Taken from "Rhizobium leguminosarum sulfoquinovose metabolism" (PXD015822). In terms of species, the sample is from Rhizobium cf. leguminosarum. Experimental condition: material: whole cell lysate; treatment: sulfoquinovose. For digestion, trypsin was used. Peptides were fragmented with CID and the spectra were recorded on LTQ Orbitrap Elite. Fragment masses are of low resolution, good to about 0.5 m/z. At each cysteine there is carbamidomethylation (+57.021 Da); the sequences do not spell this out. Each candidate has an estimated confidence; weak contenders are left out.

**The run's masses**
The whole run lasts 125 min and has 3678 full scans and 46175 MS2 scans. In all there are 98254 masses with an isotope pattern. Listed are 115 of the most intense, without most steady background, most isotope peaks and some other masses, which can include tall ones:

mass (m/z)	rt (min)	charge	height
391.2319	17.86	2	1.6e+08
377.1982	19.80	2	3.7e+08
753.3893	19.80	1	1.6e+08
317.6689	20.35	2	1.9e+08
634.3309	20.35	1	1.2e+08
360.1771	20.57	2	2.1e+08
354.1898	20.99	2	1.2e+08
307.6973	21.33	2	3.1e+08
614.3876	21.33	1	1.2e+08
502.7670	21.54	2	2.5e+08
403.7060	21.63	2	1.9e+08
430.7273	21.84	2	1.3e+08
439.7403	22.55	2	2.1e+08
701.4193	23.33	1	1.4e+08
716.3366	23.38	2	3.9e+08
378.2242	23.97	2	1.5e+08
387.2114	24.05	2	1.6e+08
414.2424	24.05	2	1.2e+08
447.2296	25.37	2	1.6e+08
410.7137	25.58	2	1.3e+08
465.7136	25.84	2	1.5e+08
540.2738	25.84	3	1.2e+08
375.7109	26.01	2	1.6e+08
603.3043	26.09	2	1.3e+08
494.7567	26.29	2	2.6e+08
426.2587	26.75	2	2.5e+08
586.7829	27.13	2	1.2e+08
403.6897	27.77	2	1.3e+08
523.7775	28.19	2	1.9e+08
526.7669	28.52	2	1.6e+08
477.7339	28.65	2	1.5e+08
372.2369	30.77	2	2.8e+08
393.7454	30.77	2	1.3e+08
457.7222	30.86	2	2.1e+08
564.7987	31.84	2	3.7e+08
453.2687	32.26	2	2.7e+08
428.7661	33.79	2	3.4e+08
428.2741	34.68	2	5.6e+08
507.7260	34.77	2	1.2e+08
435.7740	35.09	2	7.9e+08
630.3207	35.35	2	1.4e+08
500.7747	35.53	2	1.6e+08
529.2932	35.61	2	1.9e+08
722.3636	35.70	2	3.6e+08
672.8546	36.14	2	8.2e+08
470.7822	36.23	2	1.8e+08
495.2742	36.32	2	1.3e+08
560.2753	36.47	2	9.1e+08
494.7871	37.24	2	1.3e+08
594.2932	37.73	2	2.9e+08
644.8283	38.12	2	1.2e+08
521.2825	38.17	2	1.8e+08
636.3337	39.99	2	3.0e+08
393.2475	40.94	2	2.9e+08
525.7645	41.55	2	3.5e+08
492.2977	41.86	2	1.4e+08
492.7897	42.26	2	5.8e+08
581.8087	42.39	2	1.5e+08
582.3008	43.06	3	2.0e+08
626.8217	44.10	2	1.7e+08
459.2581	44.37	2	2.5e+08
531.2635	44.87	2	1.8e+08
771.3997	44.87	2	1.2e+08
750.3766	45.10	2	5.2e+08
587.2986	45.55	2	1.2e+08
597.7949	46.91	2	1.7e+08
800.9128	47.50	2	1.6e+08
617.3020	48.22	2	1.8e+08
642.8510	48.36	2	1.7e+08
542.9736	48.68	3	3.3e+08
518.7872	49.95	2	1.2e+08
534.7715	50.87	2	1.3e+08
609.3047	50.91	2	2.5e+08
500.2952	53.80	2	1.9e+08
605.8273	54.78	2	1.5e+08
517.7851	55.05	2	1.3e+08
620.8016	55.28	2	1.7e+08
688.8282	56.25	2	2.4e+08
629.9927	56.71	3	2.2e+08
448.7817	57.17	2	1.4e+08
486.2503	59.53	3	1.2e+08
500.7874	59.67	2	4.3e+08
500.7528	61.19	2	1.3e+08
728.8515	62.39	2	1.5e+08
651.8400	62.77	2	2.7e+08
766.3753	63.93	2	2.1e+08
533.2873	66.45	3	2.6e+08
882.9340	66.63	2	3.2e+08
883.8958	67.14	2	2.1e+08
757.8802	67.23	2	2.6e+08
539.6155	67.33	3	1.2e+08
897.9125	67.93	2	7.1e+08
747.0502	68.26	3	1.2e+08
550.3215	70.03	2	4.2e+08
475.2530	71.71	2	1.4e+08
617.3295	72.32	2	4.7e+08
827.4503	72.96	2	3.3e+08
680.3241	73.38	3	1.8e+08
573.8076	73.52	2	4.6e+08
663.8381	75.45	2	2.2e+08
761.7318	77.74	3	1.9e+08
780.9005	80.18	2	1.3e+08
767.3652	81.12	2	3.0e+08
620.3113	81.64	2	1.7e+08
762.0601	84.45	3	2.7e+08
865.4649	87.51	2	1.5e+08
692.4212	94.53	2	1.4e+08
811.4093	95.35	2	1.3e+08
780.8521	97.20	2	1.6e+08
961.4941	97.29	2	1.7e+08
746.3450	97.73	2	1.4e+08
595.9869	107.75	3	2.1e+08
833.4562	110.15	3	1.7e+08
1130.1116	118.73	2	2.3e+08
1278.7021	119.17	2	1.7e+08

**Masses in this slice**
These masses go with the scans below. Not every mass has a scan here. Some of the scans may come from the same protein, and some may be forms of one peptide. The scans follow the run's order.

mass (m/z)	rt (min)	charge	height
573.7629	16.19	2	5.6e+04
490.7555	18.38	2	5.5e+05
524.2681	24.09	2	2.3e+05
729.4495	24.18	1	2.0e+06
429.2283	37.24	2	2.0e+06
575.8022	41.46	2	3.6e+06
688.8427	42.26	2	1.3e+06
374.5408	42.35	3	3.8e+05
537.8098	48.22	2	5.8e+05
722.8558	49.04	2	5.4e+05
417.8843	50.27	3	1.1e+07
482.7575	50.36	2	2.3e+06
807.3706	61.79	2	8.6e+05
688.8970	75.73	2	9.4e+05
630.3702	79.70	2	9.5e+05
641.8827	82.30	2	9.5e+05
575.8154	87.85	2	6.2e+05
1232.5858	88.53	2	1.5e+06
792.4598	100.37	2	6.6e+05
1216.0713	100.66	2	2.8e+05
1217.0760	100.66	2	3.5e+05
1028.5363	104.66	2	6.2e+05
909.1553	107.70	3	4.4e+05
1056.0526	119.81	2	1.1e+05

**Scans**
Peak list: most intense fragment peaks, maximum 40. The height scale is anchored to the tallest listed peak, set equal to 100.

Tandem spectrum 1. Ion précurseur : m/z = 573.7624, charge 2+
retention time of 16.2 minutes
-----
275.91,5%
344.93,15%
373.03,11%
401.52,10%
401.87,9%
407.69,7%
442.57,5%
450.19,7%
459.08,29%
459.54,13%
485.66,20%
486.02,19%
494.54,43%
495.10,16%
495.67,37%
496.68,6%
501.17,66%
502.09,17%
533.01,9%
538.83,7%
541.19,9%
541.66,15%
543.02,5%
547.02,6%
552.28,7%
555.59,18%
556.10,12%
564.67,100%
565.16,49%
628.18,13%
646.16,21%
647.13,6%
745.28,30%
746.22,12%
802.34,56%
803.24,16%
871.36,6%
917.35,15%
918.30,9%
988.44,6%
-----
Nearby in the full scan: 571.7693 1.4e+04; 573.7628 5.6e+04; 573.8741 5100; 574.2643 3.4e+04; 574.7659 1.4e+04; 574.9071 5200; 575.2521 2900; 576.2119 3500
First choice: unassigned

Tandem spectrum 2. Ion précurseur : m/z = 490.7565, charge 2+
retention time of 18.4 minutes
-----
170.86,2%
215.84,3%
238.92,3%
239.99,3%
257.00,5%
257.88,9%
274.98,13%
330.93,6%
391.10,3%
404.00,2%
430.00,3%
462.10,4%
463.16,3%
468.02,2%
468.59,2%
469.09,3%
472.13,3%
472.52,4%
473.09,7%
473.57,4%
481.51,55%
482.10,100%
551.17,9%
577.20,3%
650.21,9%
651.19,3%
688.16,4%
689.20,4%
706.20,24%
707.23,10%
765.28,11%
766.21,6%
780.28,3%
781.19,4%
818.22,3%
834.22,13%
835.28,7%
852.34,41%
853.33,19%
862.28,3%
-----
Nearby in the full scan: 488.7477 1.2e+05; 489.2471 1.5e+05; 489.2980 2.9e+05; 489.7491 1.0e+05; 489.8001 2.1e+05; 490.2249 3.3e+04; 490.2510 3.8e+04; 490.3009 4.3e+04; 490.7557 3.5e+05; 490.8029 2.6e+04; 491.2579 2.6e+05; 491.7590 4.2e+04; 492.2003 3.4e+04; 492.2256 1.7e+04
First choice: KSDVFEQK, probability 99%
Annotated peaks:
* 257.00 = y2-H2O
* 274.98 = y2
* 330.93 = b3
* 404.00 = y3
* 430.00 = b4
* 482.10 = p-H2O 2+
* 551.17 = y4
* 577.20 = b5
* 650.21 = y5
* 651.19 = y5 isotope
* 688.16 = b6-H2O
* 689.20 = b6-NH3
* 706.20 = b6
* 707.23 = b6 isotope
* 765.28 = y6
* 766.21 = y6 isotope
* 834.22 = b7
* 852.34 = y7
* 853.33 = y7 isotope

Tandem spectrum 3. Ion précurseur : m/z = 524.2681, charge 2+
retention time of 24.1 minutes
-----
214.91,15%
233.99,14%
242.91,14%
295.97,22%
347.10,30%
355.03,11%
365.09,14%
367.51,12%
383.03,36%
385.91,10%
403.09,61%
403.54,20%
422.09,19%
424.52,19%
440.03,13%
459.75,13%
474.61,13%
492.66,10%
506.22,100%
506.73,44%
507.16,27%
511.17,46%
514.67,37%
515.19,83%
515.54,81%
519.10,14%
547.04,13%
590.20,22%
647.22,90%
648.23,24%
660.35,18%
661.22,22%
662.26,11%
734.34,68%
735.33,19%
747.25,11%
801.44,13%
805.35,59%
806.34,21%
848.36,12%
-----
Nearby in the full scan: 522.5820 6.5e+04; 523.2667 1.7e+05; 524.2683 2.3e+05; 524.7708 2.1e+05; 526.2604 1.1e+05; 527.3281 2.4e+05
First choice: EIASGAGDLSK, probability 98%
Annotated peaks:
* 233.99 = y2
* 242.91 = b2
* 347.10 = y3
* 383.03 = b4-H2O
* 403.09 = y9 2+
* 440.03 = b5-H2O
* 459.75 = y10 2+
* 511.17 = b6-H2O
* 515.19 = p-H2O 2+
* 519.10 = y5
* 590.20 = y6
* 647.22 = y7
* 648.23 = y7 isotope
* 734.34 = y8
* 735.33 = y8 isotope
* 805.35 = y9
* 806.34 = y9 isotope

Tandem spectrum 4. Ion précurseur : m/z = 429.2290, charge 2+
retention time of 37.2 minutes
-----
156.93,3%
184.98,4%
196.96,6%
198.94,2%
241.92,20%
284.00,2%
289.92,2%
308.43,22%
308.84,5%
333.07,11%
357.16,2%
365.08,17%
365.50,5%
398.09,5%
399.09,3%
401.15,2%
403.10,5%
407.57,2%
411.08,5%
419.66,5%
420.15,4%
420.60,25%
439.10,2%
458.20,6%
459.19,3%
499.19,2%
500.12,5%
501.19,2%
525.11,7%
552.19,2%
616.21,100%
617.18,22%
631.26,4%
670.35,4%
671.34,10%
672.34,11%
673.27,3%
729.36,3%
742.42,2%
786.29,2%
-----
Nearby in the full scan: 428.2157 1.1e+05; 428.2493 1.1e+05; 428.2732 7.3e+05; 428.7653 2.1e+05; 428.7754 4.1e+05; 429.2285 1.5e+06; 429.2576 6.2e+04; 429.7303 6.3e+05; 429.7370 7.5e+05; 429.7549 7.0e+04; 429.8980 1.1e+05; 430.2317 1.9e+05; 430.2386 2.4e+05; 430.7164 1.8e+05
First choice: AGLPADWK, probability 95%
Annotated peaks:
* 241.92 = b3
* 308.43 = y5 2+
* 333.07 = y2
* 365.08 = y6 2+
* 420.15 = p-H2O 2+
* 525.11 = b6
* 616.21 = y5
* 617.18 = y5 isotope
* 729.36 = y6

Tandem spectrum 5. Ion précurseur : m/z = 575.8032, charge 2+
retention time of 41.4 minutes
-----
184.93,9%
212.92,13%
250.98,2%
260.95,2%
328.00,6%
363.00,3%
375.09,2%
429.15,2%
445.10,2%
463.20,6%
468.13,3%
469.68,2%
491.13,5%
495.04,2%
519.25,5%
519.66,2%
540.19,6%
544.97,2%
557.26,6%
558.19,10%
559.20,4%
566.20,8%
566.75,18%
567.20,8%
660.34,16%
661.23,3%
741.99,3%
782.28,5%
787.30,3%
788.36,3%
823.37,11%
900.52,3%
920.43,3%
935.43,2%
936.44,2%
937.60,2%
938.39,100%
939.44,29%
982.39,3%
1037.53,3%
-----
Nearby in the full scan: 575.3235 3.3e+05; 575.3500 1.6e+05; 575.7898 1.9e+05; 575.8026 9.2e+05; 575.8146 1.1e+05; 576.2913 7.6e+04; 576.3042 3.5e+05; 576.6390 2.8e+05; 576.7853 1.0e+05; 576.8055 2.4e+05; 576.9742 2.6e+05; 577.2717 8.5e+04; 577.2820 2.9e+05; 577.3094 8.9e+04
First choice: LVDYSPISEK, probability 50%; alternatively LVDYSPLSEK, probability 50%
The sequence fits with Ile and with Leu.
Annotated peaks under the best match:
* 184.93 = a2
* 212.92 = b2
* 328.00 = b3
* 363.00 = y3
* 463.20 = a4
* 469.68 = y8 2+
* 491.13 = b4
* 519.25 = y9 2+
* 566.75 = p-H2O 2+
* 660.34 = y6
* 661.23 = y6 isotope
* 823.37 = y7
* 920.43 = y8-H2O
* 938.39 = y8
* 939.44 = y8 isotope
* 1037.53 = y9

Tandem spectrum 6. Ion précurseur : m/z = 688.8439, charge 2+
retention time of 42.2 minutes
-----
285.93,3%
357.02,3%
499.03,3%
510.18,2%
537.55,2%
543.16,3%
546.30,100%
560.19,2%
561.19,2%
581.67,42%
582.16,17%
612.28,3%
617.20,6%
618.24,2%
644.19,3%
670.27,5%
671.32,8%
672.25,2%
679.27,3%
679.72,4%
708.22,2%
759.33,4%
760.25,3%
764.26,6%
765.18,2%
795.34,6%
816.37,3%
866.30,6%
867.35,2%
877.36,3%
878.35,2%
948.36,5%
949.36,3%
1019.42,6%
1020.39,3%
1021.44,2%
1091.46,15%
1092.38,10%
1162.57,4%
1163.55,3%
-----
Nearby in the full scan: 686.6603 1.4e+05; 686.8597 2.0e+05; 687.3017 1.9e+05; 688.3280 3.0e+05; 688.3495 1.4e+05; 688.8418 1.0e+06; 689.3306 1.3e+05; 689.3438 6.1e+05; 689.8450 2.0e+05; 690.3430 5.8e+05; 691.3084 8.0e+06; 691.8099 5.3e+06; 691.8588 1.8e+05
First choice: TLAPQASFDEAAR, probability 99%
Annotated peaks:
* 285.93 = b3
* 543.16 = y5-H2O
* 546.30 = y10 2+
* 581.67 = y11 2+
* 582.16 = b6
* 708.22 = y6
* 795.34 = y7
* 816.37 = b8
* 866.30 = y8
* 867.35 = y8 isotope
* 1091.46 = y10
* 1092.38 = y10 isotope
* 1162.57 = y11
* 1163.55 = y11 isotope

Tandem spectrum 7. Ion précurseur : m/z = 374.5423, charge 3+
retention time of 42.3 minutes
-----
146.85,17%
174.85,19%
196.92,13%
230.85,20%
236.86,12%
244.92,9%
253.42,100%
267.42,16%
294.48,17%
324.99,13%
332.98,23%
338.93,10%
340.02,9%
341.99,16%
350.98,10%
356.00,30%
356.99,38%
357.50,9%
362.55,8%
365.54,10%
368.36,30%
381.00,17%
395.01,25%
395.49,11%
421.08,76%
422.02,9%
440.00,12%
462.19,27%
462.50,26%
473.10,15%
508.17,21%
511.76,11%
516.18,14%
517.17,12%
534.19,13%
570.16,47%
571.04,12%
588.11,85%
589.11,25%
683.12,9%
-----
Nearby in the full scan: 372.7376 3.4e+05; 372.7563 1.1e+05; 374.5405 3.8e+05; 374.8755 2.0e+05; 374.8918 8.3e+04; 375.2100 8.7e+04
First choice: VFSSLAADRR, probability 25%
Annotated peaks:
* 174.85 = y1
* 267.42 = b5 2+
* 350.98 = y6 2+
* 421.08 = b4
* 422.02 = b4 isotope
* 511.76 = y9 2+
* 534.19 = b5
* 588.11 = y5
* 589.11 = y5 isotope

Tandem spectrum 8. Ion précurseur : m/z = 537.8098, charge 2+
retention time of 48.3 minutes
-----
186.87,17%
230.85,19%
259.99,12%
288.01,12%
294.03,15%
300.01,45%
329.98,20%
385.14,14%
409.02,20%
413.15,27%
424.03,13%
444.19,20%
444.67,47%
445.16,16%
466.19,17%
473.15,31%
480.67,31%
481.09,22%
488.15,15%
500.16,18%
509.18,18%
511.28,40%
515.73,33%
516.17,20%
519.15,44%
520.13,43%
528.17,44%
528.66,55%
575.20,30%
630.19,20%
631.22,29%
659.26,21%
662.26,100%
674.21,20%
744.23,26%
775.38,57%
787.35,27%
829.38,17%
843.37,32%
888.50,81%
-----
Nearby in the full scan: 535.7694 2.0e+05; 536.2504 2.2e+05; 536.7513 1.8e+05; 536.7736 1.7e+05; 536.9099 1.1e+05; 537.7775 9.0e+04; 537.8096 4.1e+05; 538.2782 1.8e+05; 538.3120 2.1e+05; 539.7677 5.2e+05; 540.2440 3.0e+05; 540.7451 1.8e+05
First choice: SVLISSELAR, probability 99%
Annotated peaks:
* 288.01 = y5 2+
* 300.01 = b3
* 385.14 = a4
* 413.15 = b4
* 444.67 = y8 2+
* 488.15 = y4
* 500.16 = b5
* 528.66 = p-H2O 2+
* 575.20 = y5
* 662.26 = y6
* 775.38 = y7
* 829.38 = b8
* 888.50 = y8

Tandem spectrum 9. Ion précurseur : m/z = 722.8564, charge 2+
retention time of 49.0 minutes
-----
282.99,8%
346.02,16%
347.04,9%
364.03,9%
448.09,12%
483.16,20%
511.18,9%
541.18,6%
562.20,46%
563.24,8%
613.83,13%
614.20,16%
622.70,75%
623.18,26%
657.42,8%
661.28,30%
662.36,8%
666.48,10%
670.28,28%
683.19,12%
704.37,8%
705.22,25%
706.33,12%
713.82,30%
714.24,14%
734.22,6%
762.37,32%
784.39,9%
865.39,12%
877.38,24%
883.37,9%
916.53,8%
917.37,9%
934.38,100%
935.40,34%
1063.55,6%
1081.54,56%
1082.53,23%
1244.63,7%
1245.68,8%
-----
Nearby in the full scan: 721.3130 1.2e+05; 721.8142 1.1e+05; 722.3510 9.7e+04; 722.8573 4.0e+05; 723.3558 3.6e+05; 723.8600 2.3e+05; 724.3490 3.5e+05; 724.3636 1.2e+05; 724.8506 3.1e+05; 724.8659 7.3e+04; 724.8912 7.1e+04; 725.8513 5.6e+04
First choice: ISYFGDTVNTTAR, probability 99%
Annotated peaks:
* 346.02 = b3-H2O
* 364.03 = b3
* 448.09 = y4
* 483.16 = a4
* 511.18 = b4
* 541.18 = y10 2+
* 562.20 = y5
* 563.24 = y5 isotope
* 613.83 = y11-H2O 2+
* 622.70 = y11 2+
* 657.42 = y12-H2O 2+
* 661.28 = y6
* 662.36 = y6 isotope
* 666.48 = y12 2+
* 683.19 = b6
* 713.82 = p-H2O 2+
* 762.37 = y7
* 784.39 = b7
* 865.39 = b8-H2O
* 877.38 = y8
* 883.37 = b8
* 917.37 = y9-NH3
* 934.38 = y9
* 935.40 = y9 isotope
* 1063.55 = y10-H2O
* 1081.54 = y10
* 1082.53 = y10 isotope
* 1244.63 = y11

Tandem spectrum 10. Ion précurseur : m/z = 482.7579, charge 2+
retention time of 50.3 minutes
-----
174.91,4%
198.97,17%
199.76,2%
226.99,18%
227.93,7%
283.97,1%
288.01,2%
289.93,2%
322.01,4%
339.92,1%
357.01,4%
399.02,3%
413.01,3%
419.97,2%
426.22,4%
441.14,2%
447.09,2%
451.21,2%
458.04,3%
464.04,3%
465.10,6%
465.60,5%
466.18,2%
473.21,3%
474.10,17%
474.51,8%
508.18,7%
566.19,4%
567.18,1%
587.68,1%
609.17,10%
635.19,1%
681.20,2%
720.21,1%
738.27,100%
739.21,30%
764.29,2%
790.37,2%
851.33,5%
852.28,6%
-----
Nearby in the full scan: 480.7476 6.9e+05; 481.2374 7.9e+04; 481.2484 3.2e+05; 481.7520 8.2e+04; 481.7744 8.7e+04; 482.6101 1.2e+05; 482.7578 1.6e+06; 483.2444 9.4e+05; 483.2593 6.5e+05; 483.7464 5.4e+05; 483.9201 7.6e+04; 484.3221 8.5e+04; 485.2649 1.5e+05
First choice: LLGDDYIR, probability 99%
Annotated peaks:
* 174.91 = y1
* 198.97 = a2
* 226.99 = b2
* 399.02 = b4
* 426.22 = y7 2+
* 474.51 = p-NH3 2+
* 566.19 = y4
* 567.18 = y4 isotope
* 681.20 = y5
* 738.27 = y6
* 739.21 = y6 isotope
* 851.33 = y7

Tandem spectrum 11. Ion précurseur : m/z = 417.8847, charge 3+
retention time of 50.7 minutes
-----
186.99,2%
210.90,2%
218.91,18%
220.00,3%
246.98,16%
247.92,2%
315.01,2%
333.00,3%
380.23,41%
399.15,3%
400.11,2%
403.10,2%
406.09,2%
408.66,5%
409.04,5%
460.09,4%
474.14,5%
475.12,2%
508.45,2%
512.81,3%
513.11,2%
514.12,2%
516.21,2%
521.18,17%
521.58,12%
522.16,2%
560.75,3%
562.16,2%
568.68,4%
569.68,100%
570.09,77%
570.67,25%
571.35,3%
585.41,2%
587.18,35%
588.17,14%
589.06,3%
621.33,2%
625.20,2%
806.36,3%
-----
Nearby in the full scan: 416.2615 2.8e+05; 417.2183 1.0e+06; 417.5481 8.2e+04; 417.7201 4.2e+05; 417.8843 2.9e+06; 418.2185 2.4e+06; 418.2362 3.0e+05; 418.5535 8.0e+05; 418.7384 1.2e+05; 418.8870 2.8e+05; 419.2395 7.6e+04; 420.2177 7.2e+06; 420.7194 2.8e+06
First choice: not identified

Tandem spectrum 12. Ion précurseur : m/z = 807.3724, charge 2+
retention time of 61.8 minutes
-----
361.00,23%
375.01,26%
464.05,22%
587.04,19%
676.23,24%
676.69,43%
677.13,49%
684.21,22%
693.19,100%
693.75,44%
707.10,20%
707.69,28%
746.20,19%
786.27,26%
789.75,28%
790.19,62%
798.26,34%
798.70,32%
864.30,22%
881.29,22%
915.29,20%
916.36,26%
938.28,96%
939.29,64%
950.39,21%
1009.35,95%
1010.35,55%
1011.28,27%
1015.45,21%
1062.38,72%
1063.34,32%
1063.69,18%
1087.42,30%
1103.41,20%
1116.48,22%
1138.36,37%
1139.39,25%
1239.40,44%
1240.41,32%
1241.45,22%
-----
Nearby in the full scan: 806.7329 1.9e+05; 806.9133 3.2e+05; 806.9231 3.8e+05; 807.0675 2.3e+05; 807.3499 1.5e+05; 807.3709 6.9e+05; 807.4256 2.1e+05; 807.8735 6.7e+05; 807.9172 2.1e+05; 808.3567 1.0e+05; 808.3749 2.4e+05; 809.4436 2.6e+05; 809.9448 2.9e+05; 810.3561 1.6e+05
First choice: NFLTEAGCEQFAAR, probability 99%
Annotated peaks:
* 375.01 = b3
* 464.05 = y4
* 587.04 = b5-H2O
* 676.23 = b6
* 677.13 = y12 2+
* 798.26 = p-H2O 2+
* 864.30 = y7-NH3
* 881.29 = y7
* 938.28 = y8
* 939.29 = y8 isotope
* 1009.35 = y9
* 1010.35 = y9 isotope
* 1138.36 = y10
* 1139.39 = y10 isotope
* 1239.40 = y11
* 1240.41 = y11 isotope

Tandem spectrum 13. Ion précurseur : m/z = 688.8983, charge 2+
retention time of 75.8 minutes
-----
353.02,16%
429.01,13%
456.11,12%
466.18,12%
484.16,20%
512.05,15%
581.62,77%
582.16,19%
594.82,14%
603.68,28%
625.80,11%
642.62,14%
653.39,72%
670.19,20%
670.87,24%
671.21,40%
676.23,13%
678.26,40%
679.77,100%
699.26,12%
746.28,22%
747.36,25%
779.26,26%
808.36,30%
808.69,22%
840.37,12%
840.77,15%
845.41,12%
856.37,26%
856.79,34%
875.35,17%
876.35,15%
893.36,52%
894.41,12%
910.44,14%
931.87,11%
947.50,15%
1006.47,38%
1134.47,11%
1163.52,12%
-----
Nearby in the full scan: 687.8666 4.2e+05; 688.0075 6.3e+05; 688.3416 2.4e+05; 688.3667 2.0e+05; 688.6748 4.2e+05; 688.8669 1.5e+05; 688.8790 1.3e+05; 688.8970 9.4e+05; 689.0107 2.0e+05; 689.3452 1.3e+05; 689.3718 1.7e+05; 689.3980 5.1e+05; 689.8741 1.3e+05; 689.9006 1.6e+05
First choice: AVTVLNTPAAILHG, probability 99%
Annotated peaks:
* 353.02 = b4-H2O
* 456.11 = a5
* 466.18 = b5-H2O
* 484.16 = b5
* 603.68 = y12 2+
* 653.39 = y13 2+
* 678.26 = y7
* 679.77 = p-H2O 2+
* 699.26 = b7
* 779.26 = y8
* 875.35 = y9-H2O
* 893.36 = y9
* 894.41 = y9 isotope
* 910.44 = a10
* 1006.47 = y10

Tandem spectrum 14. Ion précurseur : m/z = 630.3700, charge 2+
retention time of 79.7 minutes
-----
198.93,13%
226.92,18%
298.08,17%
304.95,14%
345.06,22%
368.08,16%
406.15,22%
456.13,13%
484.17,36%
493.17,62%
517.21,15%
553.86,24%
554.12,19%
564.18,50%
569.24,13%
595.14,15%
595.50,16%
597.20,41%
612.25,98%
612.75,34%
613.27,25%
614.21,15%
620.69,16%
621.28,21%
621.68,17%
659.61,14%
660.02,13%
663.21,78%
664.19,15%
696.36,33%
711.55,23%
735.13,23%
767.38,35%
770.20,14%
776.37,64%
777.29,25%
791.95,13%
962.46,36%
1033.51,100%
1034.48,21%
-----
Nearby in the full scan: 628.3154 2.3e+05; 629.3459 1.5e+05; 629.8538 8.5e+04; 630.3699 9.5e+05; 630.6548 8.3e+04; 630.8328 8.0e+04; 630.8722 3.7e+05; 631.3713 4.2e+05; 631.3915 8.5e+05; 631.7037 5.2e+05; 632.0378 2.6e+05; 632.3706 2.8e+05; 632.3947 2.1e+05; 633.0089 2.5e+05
First choice: LIAWLVASTTGK, probability 99%
Annotated peaks:
* 298.08 = b3
* 304.95 = y3
* 406.15 = y4
* 456.13 = a4
* 484.17 = b4
* 493.17 = y5
* 517.21 = y10 2+
* 564.18 = y6
* 569.24 = a5
* 597.20 = b5
* 621.28 = p-H2O 2+
* 663.21 = y7
* 664.19 = y7 isotope
* 696.36 = b6
* 767.38 = b7
* 776.37 = y8
* 777.29 = y8 isotope
* 962.46 = y9
* 1033.51 = y10
* 1034.48 = y10 isotope

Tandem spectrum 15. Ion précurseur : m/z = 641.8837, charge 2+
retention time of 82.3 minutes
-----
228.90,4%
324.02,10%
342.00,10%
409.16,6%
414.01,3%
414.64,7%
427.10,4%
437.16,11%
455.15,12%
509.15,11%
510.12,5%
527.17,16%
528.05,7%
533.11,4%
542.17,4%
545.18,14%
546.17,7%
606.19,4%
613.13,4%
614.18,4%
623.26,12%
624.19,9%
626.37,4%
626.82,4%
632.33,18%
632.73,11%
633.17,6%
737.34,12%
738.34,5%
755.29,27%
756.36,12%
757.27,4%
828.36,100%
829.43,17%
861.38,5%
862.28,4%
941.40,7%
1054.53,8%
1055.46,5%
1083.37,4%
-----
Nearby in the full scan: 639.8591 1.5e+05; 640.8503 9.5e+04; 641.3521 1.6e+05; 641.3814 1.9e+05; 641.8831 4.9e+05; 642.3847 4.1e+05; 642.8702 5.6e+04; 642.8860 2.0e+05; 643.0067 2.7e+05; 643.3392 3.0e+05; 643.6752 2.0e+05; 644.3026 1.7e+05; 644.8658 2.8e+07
First choice: EVLLPTGLVDVK, probability 90%
Annotated peaks:
* 324.02 = b3-H2O
* 342.00 = b3
* 414.64 = y8 2+
* 427.10 = a4
* 437.16 = b4-H2O
* 455.15 = b4
* 632.73 = p-H2O 2+
* 828.36 = y8
* 829.43 = y8 isotope
* 941.40 = y9
* 1054.53 = y10
* 1055.46 = y10 isotope

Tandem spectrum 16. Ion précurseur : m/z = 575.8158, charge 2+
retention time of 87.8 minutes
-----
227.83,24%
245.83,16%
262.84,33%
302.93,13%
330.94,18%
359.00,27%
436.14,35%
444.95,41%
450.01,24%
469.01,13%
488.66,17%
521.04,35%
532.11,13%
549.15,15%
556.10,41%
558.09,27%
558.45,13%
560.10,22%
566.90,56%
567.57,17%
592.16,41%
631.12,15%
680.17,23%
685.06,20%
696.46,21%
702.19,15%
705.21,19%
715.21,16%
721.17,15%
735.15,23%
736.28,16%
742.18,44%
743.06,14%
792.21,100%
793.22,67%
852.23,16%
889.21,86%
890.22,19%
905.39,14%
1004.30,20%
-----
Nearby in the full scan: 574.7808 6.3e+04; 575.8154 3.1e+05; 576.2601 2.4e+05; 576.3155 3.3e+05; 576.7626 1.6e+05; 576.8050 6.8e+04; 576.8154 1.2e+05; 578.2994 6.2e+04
First choice: SSALGWLFAAK, probability 99%
Annotated peaks:
* 227.83 = b3-H2O
* 245.83 = b3
* 330.94 = a4
* 359.00 = b4
* 436.14 = y4
* 488.66 = y9 2+
* 532.11 = y5-NH3 or y10 2+
* 549.15 = y5
* 566.90 = p-H2O 2+
* 715.21 = b7
* 735.15 = y6
* 792.21 = y7
* 905.39 = y8
* 1004.30 = b10

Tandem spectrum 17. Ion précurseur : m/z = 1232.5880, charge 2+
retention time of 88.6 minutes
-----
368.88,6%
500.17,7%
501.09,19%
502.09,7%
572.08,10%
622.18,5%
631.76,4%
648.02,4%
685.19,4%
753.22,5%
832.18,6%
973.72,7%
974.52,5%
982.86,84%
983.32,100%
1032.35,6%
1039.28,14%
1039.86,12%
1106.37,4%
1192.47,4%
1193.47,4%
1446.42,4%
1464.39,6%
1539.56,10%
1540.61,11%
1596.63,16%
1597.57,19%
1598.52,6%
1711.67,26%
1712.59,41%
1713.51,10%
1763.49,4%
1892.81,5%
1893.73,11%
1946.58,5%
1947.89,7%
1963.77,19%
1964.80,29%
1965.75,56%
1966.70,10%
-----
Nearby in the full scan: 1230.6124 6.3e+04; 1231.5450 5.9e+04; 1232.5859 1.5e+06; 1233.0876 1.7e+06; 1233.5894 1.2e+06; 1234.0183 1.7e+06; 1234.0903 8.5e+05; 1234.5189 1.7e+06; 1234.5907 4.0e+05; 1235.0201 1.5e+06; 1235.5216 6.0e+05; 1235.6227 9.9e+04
First choice: TVADIPGVDGPSYCAEFLAPEQK, probability 99%
Annotated peaks:
* 500.17 = b5
* 501.09 = y4
* 502.09 = y4 isotope
* 572.08 = y5
* 685.19 = y6
* 753.22 = b8
* 832.18 = y7
* 973.72 = y18-H2O 2+
* 983.32 = y18 2+
* 1032.35 = y9
* 1039.28 = y19 2+
* 1192.47 = y10
* 1193.47 = y10 isotope
* 1539.56 = y13
* 1540.61 = y13 isotope
* 1596.63 = y14
* 1597.57 = y14 isotope
* 1711.67 = y15
* 1892.81 = b18
* 1947.89 = y18-NH3
* 1963.77 = b19
* 1964.80 = y18

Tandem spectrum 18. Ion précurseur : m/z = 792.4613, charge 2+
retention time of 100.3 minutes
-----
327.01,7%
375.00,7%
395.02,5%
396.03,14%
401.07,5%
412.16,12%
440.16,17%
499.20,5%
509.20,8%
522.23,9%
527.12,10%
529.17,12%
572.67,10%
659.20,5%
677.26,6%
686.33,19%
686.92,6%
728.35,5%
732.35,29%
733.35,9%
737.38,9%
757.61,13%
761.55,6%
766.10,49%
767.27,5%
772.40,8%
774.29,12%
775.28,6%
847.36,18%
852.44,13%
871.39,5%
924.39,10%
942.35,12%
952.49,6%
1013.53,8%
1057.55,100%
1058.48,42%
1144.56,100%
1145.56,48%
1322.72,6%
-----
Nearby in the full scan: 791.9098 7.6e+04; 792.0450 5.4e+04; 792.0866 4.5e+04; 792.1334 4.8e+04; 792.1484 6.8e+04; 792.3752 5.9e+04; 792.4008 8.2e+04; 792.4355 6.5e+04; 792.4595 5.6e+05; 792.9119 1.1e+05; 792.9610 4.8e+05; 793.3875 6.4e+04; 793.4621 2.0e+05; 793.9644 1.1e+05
First choice: VLGGISPIDPLFISR, probability 99%
Annotated peaks:
* 327.01 = b4
* 412.16 = a5
* 440.16 = b5
* 499.20 = a6
* 509.20 = b6-H2O
* 522.23 = y4
* 527.12 = b6
* 529.17 = y9 2+
* 572.67 = y10 2+
* 686.33 = y13 2+
* 732.35 = y6
* 733.35 = y6 isotope
* 737.38 = b8
* 847.36 = y7
* 852.44 = b9
* 1057.55 = y9
* 1058.48 = y9 isotope
* 1144.56 = y10
* 1145.56 = y10 isotope
* 1322.72 = b13

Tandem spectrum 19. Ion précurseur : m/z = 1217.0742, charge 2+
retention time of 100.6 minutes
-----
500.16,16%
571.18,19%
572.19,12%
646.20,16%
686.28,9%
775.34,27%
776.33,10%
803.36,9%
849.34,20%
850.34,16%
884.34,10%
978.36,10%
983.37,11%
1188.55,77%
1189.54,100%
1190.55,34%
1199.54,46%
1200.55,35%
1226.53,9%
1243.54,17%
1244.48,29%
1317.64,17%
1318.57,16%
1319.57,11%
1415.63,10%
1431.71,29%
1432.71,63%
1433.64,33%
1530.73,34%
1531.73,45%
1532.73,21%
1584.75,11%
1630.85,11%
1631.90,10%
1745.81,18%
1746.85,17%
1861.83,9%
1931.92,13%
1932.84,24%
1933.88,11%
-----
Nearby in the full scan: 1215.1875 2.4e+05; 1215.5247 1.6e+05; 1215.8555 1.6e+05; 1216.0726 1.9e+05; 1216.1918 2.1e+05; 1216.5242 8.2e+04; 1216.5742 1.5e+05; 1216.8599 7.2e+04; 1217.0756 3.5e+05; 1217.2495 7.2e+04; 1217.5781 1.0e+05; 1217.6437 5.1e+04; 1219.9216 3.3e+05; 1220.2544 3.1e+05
First choice: NSIDAWDVVN[Deamidated]EPLEYDAPDLR as its M+1 isotope, probability 90%
Annotated peaks:
* 500.16 = y4
* 571.18 = y5
* 686.28 = y6
* 849.34 = y7
* 884.34 = b8-NH3
* 978.36 = y8
* 983.37 = b9-NH3
* 1188.55 = y10
* 1226.53 = b11-H2O
* 1244.48 = b11
* 1317.64 = y11
* 1318.57 = y11 isotope
* 1415.63 = y12-NH3
* 1432.71 = y12
* 1433.64 = y12 isotope
* 1531.73 = y13
* 1532.73 = y13 isotope
* 1630.85 = y14
* 1631.90 = y14 isotope
* 1745.81 = y15
* 1861.83 = b16
* 1931.92 = y16
* 1932.84 = b17
* 1933.88 = b17 isotope

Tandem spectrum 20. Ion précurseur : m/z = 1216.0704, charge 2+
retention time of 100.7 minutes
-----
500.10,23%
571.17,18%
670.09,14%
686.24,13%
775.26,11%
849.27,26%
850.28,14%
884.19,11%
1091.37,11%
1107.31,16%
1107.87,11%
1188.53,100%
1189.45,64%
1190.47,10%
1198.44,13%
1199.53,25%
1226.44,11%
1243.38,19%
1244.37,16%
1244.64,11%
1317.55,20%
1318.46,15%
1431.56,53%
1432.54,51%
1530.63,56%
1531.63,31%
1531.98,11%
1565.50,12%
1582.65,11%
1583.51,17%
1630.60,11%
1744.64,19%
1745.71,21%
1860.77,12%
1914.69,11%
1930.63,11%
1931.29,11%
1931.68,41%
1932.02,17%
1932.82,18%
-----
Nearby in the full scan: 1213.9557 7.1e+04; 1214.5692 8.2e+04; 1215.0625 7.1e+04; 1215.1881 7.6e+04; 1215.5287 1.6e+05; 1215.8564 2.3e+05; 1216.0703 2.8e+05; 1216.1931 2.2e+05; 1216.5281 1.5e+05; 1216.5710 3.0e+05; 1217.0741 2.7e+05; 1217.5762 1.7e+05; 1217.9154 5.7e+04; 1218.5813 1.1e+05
First choice: NSIDAWDVVNEPLEYDAPDLR, probability 99%
Annotated peaks:
* 500.10 = y4
* 571.17 = y5
* 670.09 = b6-NH3
* 686.24 = y6
* 849.27 = y7
* 850.28 = y7 isotope
* 884.19 = b8-NH3
* 1091.37 = y9
* 1188.53 = y10
* 1189.45 = y10 isotope
* 1226.44 = b11-NH3
* 1243.38 = b11
* 1244.37 = b11 isotope
* 1317.55 = y11
* 1318.46 = y11 isotope
* 1431.56 = y12
* 1432.54 = y12 isotope
* 1530.63 = y13
* 1531.63 = y13 isotope
* 1565.50 = b14-NH3
* 1582.65 = b14
* 1744.64 = y15
* 1745.71 = b15
* 1860.77 = b16
* 1914.69 = b17-NH3
* 1931.68 = b17

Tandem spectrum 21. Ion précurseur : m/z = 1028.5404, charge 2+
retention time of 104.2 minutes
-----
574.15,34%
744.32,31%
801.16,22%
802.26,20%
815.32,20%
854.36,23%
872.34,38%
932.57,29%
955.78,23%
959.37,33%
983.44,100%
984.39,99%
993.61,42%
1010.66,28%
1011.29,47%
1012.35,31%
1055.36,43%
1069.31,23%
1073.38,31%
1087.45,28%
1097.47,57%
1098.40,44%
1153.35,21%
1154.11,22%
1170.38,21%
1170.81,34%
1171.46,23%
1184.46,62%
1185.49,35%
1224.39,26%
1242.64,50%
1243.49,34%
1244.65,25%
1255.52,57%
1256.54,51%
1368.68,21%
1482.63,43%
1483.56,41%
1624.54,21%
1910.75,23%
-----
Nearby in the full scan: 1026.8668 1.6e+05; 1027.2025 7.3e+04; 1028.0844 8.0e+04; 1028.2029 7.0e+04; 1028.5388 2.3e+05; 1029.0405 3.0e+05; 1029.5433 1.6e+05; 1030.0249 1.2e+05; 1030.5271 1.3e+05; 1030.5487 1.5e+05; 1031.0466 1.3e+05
First choice: ADVLASMLASNPAAGIAADAVK, probability 40%; alternatively ADVLASMLASNPAAGIDAAAVK, probability 25%; alternatively ADVLASMLASNPAAGIEAAGVK, probability 20%
The evidence is split between these peptides.
Annotated peaks under the best match:
* 574.15 = y6
* 744.32 = y8
* 801.16 = b8
* 815.32 = y9
* 854.36 = b9-H2O
* 872.34 = b9
* 959.37 = b10
* 983.44 = y11
* 1055.36 = b11-H2O
* 1073.38 = b11
* 1097.47 = y12
* 1098.40 = y12 isotope
* 1153.35 = b12-NH3
* 1170.38 = b12
* 1184.46 = y13
* 1185.49 = y13 isotope
* 1224.39 = b13-NH3
* 1255.52 = y14
* 1256.54 = y14 isotope
* 1368.68 = y15
* 1482.63 = b16
* 1483.56 = b16 isotope

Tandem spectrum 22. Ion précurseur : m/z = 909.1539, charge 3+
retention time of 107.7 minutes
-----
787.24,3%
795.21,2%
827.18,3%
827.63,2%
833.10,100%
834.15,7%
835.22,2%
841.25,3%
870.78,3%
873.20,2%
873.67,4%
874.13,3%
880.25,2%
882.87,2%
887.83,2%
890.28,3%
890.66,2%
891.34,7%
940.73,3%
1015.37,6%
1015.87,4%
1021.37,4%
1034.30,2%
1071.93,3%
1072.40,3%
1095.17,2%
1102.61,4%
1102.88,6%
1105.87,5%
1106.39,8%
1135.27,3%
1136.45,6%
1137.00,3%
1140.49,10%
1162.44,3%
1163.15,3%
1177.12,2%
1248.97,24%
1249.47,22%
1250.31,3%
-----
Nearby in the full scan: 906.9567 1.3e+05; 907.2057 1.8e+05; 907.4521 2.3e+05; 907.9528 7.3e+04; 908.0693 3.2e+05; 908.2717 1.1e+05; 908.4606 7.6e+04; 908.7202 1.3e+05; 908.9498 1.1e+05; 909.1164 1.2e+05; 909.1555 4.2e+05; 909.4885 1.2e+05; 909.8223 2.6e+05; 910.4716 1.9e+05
First choice: NLPQELQQAILVEMARPDGYAVLR as its M+1 isotope, probability 60%
Annotated peaks:
* 833.10 = y22 3+
* 1249.47 = y22 2+

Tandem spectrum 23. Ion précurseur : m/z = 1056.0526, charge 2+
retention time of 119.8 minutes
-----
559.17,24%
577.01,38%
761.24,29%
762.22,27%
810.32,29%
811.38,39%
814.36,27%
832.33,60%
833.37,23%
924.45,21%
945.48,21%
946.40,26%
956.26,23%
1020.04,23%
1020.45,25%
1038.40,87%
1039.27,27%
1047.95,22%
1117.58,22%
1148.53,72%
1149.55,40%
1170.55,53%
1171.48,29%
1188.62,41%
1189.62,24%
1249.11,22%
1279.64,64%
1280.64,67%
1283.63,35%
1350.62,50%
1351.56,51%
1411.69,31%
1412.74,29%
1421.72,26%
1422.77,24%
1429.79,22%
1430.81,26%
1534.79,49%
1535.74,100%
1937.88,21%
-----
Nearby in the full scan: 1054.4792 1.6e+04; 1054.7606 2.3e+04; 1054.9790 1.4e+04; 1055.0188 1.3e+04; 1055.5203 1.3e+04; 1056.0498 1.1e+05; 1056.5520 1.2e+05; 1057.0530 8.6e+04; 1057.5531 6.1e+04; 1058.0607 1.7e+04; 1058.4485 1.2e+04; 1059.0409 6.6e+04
First choice: [Gln->pyro-Glu]-QLDQTLGAIATAIAAIDEGTR, probability 90%
Annotated peaks:
* 559.17 = y5-H2O or y11 2+
* 577.01 = y5
* 761.24 = y7
* 810.32 = b8
* 814.36 = y8-H2O
* 832.33 = y8
* 833.37 = y8 isotope
* 945.48 = y9
* 1047.95 = p-NH3 2+
* 1117.58 = y11
* 1148.53 = b12-H2O
* 1149.55 = b12-H2O isotope
* 1188.62 = y12
* 1189.62 = y12 isotope
* 1279.64 = b13
* 1350.62 = b14
* 1351.56 = b14 isotope
* 1421.72 = b15
* 1422.77 = b15 isotope
* 1429.79 = y15
* 1534.79 = b16

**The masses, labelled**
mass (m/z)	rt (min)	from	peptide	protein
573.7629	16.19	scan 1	no label	-
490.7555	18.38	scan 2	KSDVFEQK	Beta-xylanase (A0A179BSE5)
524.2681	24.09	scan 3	EIASGAGDLSK	Methyl-accepting chemotaxis protein (A0A7Y2W8L4)
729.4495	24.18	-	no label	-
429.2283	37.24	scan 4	AGLPADWK	beta-lactamase (A0A179BY70)
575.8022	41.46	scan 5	LVDYSPISEK (I or L uncertain)	beta-lactamase (A0A179BY70)
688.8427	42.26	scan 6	TLAPQASFDEAAR	DUF1254 domain-containing protein (A0A4Q1UBZ2)
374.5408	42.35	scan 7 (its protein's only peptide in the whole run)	VFSSLAADRR (only a guess)	Uncharacterized protein (A0AAX2QR74), if the peptide is right (rests on one peptide)
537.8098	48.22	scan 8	SVLISSELAR	Adenylate cyclase (A0A179B9T3)
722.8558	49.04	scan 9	ISYFGDTVNTTAR	Adenylate cyclase (A0A179B9T3)
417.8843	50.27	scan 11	no label	-
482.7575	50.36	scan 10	LLGDDYIR	Beta-xylanase (A0A179BSE5)
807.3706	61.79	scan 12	NFLTEAGCEQFAAR	DUF1254 domain-containing protein (A0A4Q1UBZ2)
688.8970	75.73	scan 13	AVTVLNTPAAILHG	Adenylate cyclase (A0A179B9T3)
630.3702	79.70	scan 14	LIAWLVASTTGK	beta-lactamase (A0A179BY70)
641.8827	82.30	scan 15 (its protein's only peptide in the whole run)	EVLLPTGLVDVK	DUF3052 domain-containing protein (A0A179BRY3) (rests on one peptide)
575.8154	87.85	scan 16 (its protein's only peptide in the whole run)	SSALGWLFAAK	ATPase (A0A154IM45) (rests on one peptide)
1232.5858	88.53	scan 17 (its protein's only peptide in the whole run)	TVADIPGVDGPSYCAEFLAPEQK	Lipoprotein (A0A4V1P2U4) (rests on one peptide)
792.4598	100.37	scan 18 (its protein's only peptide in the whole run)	VLGGISPIDPLFISR	Beta-xylosidase (A0AAJ1EI48) (rests on one peptide)
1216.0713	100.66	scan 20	NSIDAWDVVNEPLEYDAPDLR	Beta-xylanase (A0A179BSE5)
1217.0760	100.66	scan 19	NSIDAWDVVN[Deamidated]EPLEYDAPDLR as its M+1 isotope	Beta-xylanase (A0A179BSE5)
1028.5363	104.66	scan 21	ADVLASMLASNPAAGIAADAVK (only a guess)	Methyl-accepting chemotaxis protein (A0A7Y2W8L4), if the peptide is right
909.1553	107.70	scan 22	NLPQELQQAILVEMARPDGYAVLR as its M+1 isotope (uncertain)	DUF1254 domain-containing protein (A0A4Q1UBZ2), if the peptide is right
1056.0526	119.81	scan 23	[Gln->pyro-Glu]-QLDQTLGAIATAIAAIDEGTR	Methyl-accepting chemotaxis protein (A0A7Y2W8L4)

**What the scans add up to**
- Scans 2, 10, 19 and 20: 3 peptides of Beta-xylanase (A4U53_03150, A0A179BSE5, Rhizobium leguminosarum). These scans cover residues 145-165, 172-179 and 204-211 of its 357 residues.
- Scans 3 and 23: 2 peptides of Methyl-accepting chemotaxis protein (HLI17_26885, A0A7Y2W8L4, Rhizobium laguerreae). These scans cover residues 336-367 of its 610 residues. Scan 21 may belong here too.
- Scans 4, 5 and 14: 3 peptides of beta-lactamase (A4U53_12735, A0A179BY70, Rhizobium leguminosarum). These scans cover residues 126-135, 232-243 and 248-255 of its 313 residues.
- Scans 6 and 12: 2 peptides of DUF1254 domain-containing protein (B5P46_09720, A0A4Q1UBZ2, Rhizobium leguminosarum). These scans cover residues 156-182 of its 182 residues. Scan 22 may belong here too.
- Scans 8, 9 and 13: 3 peptides of Adenylate cyclase (A4U53_10210, A0A179B9T3, Rhizobium leguminosarum). These scans cover residues 274-286, 297-306 and 340-353 of its 353 residues.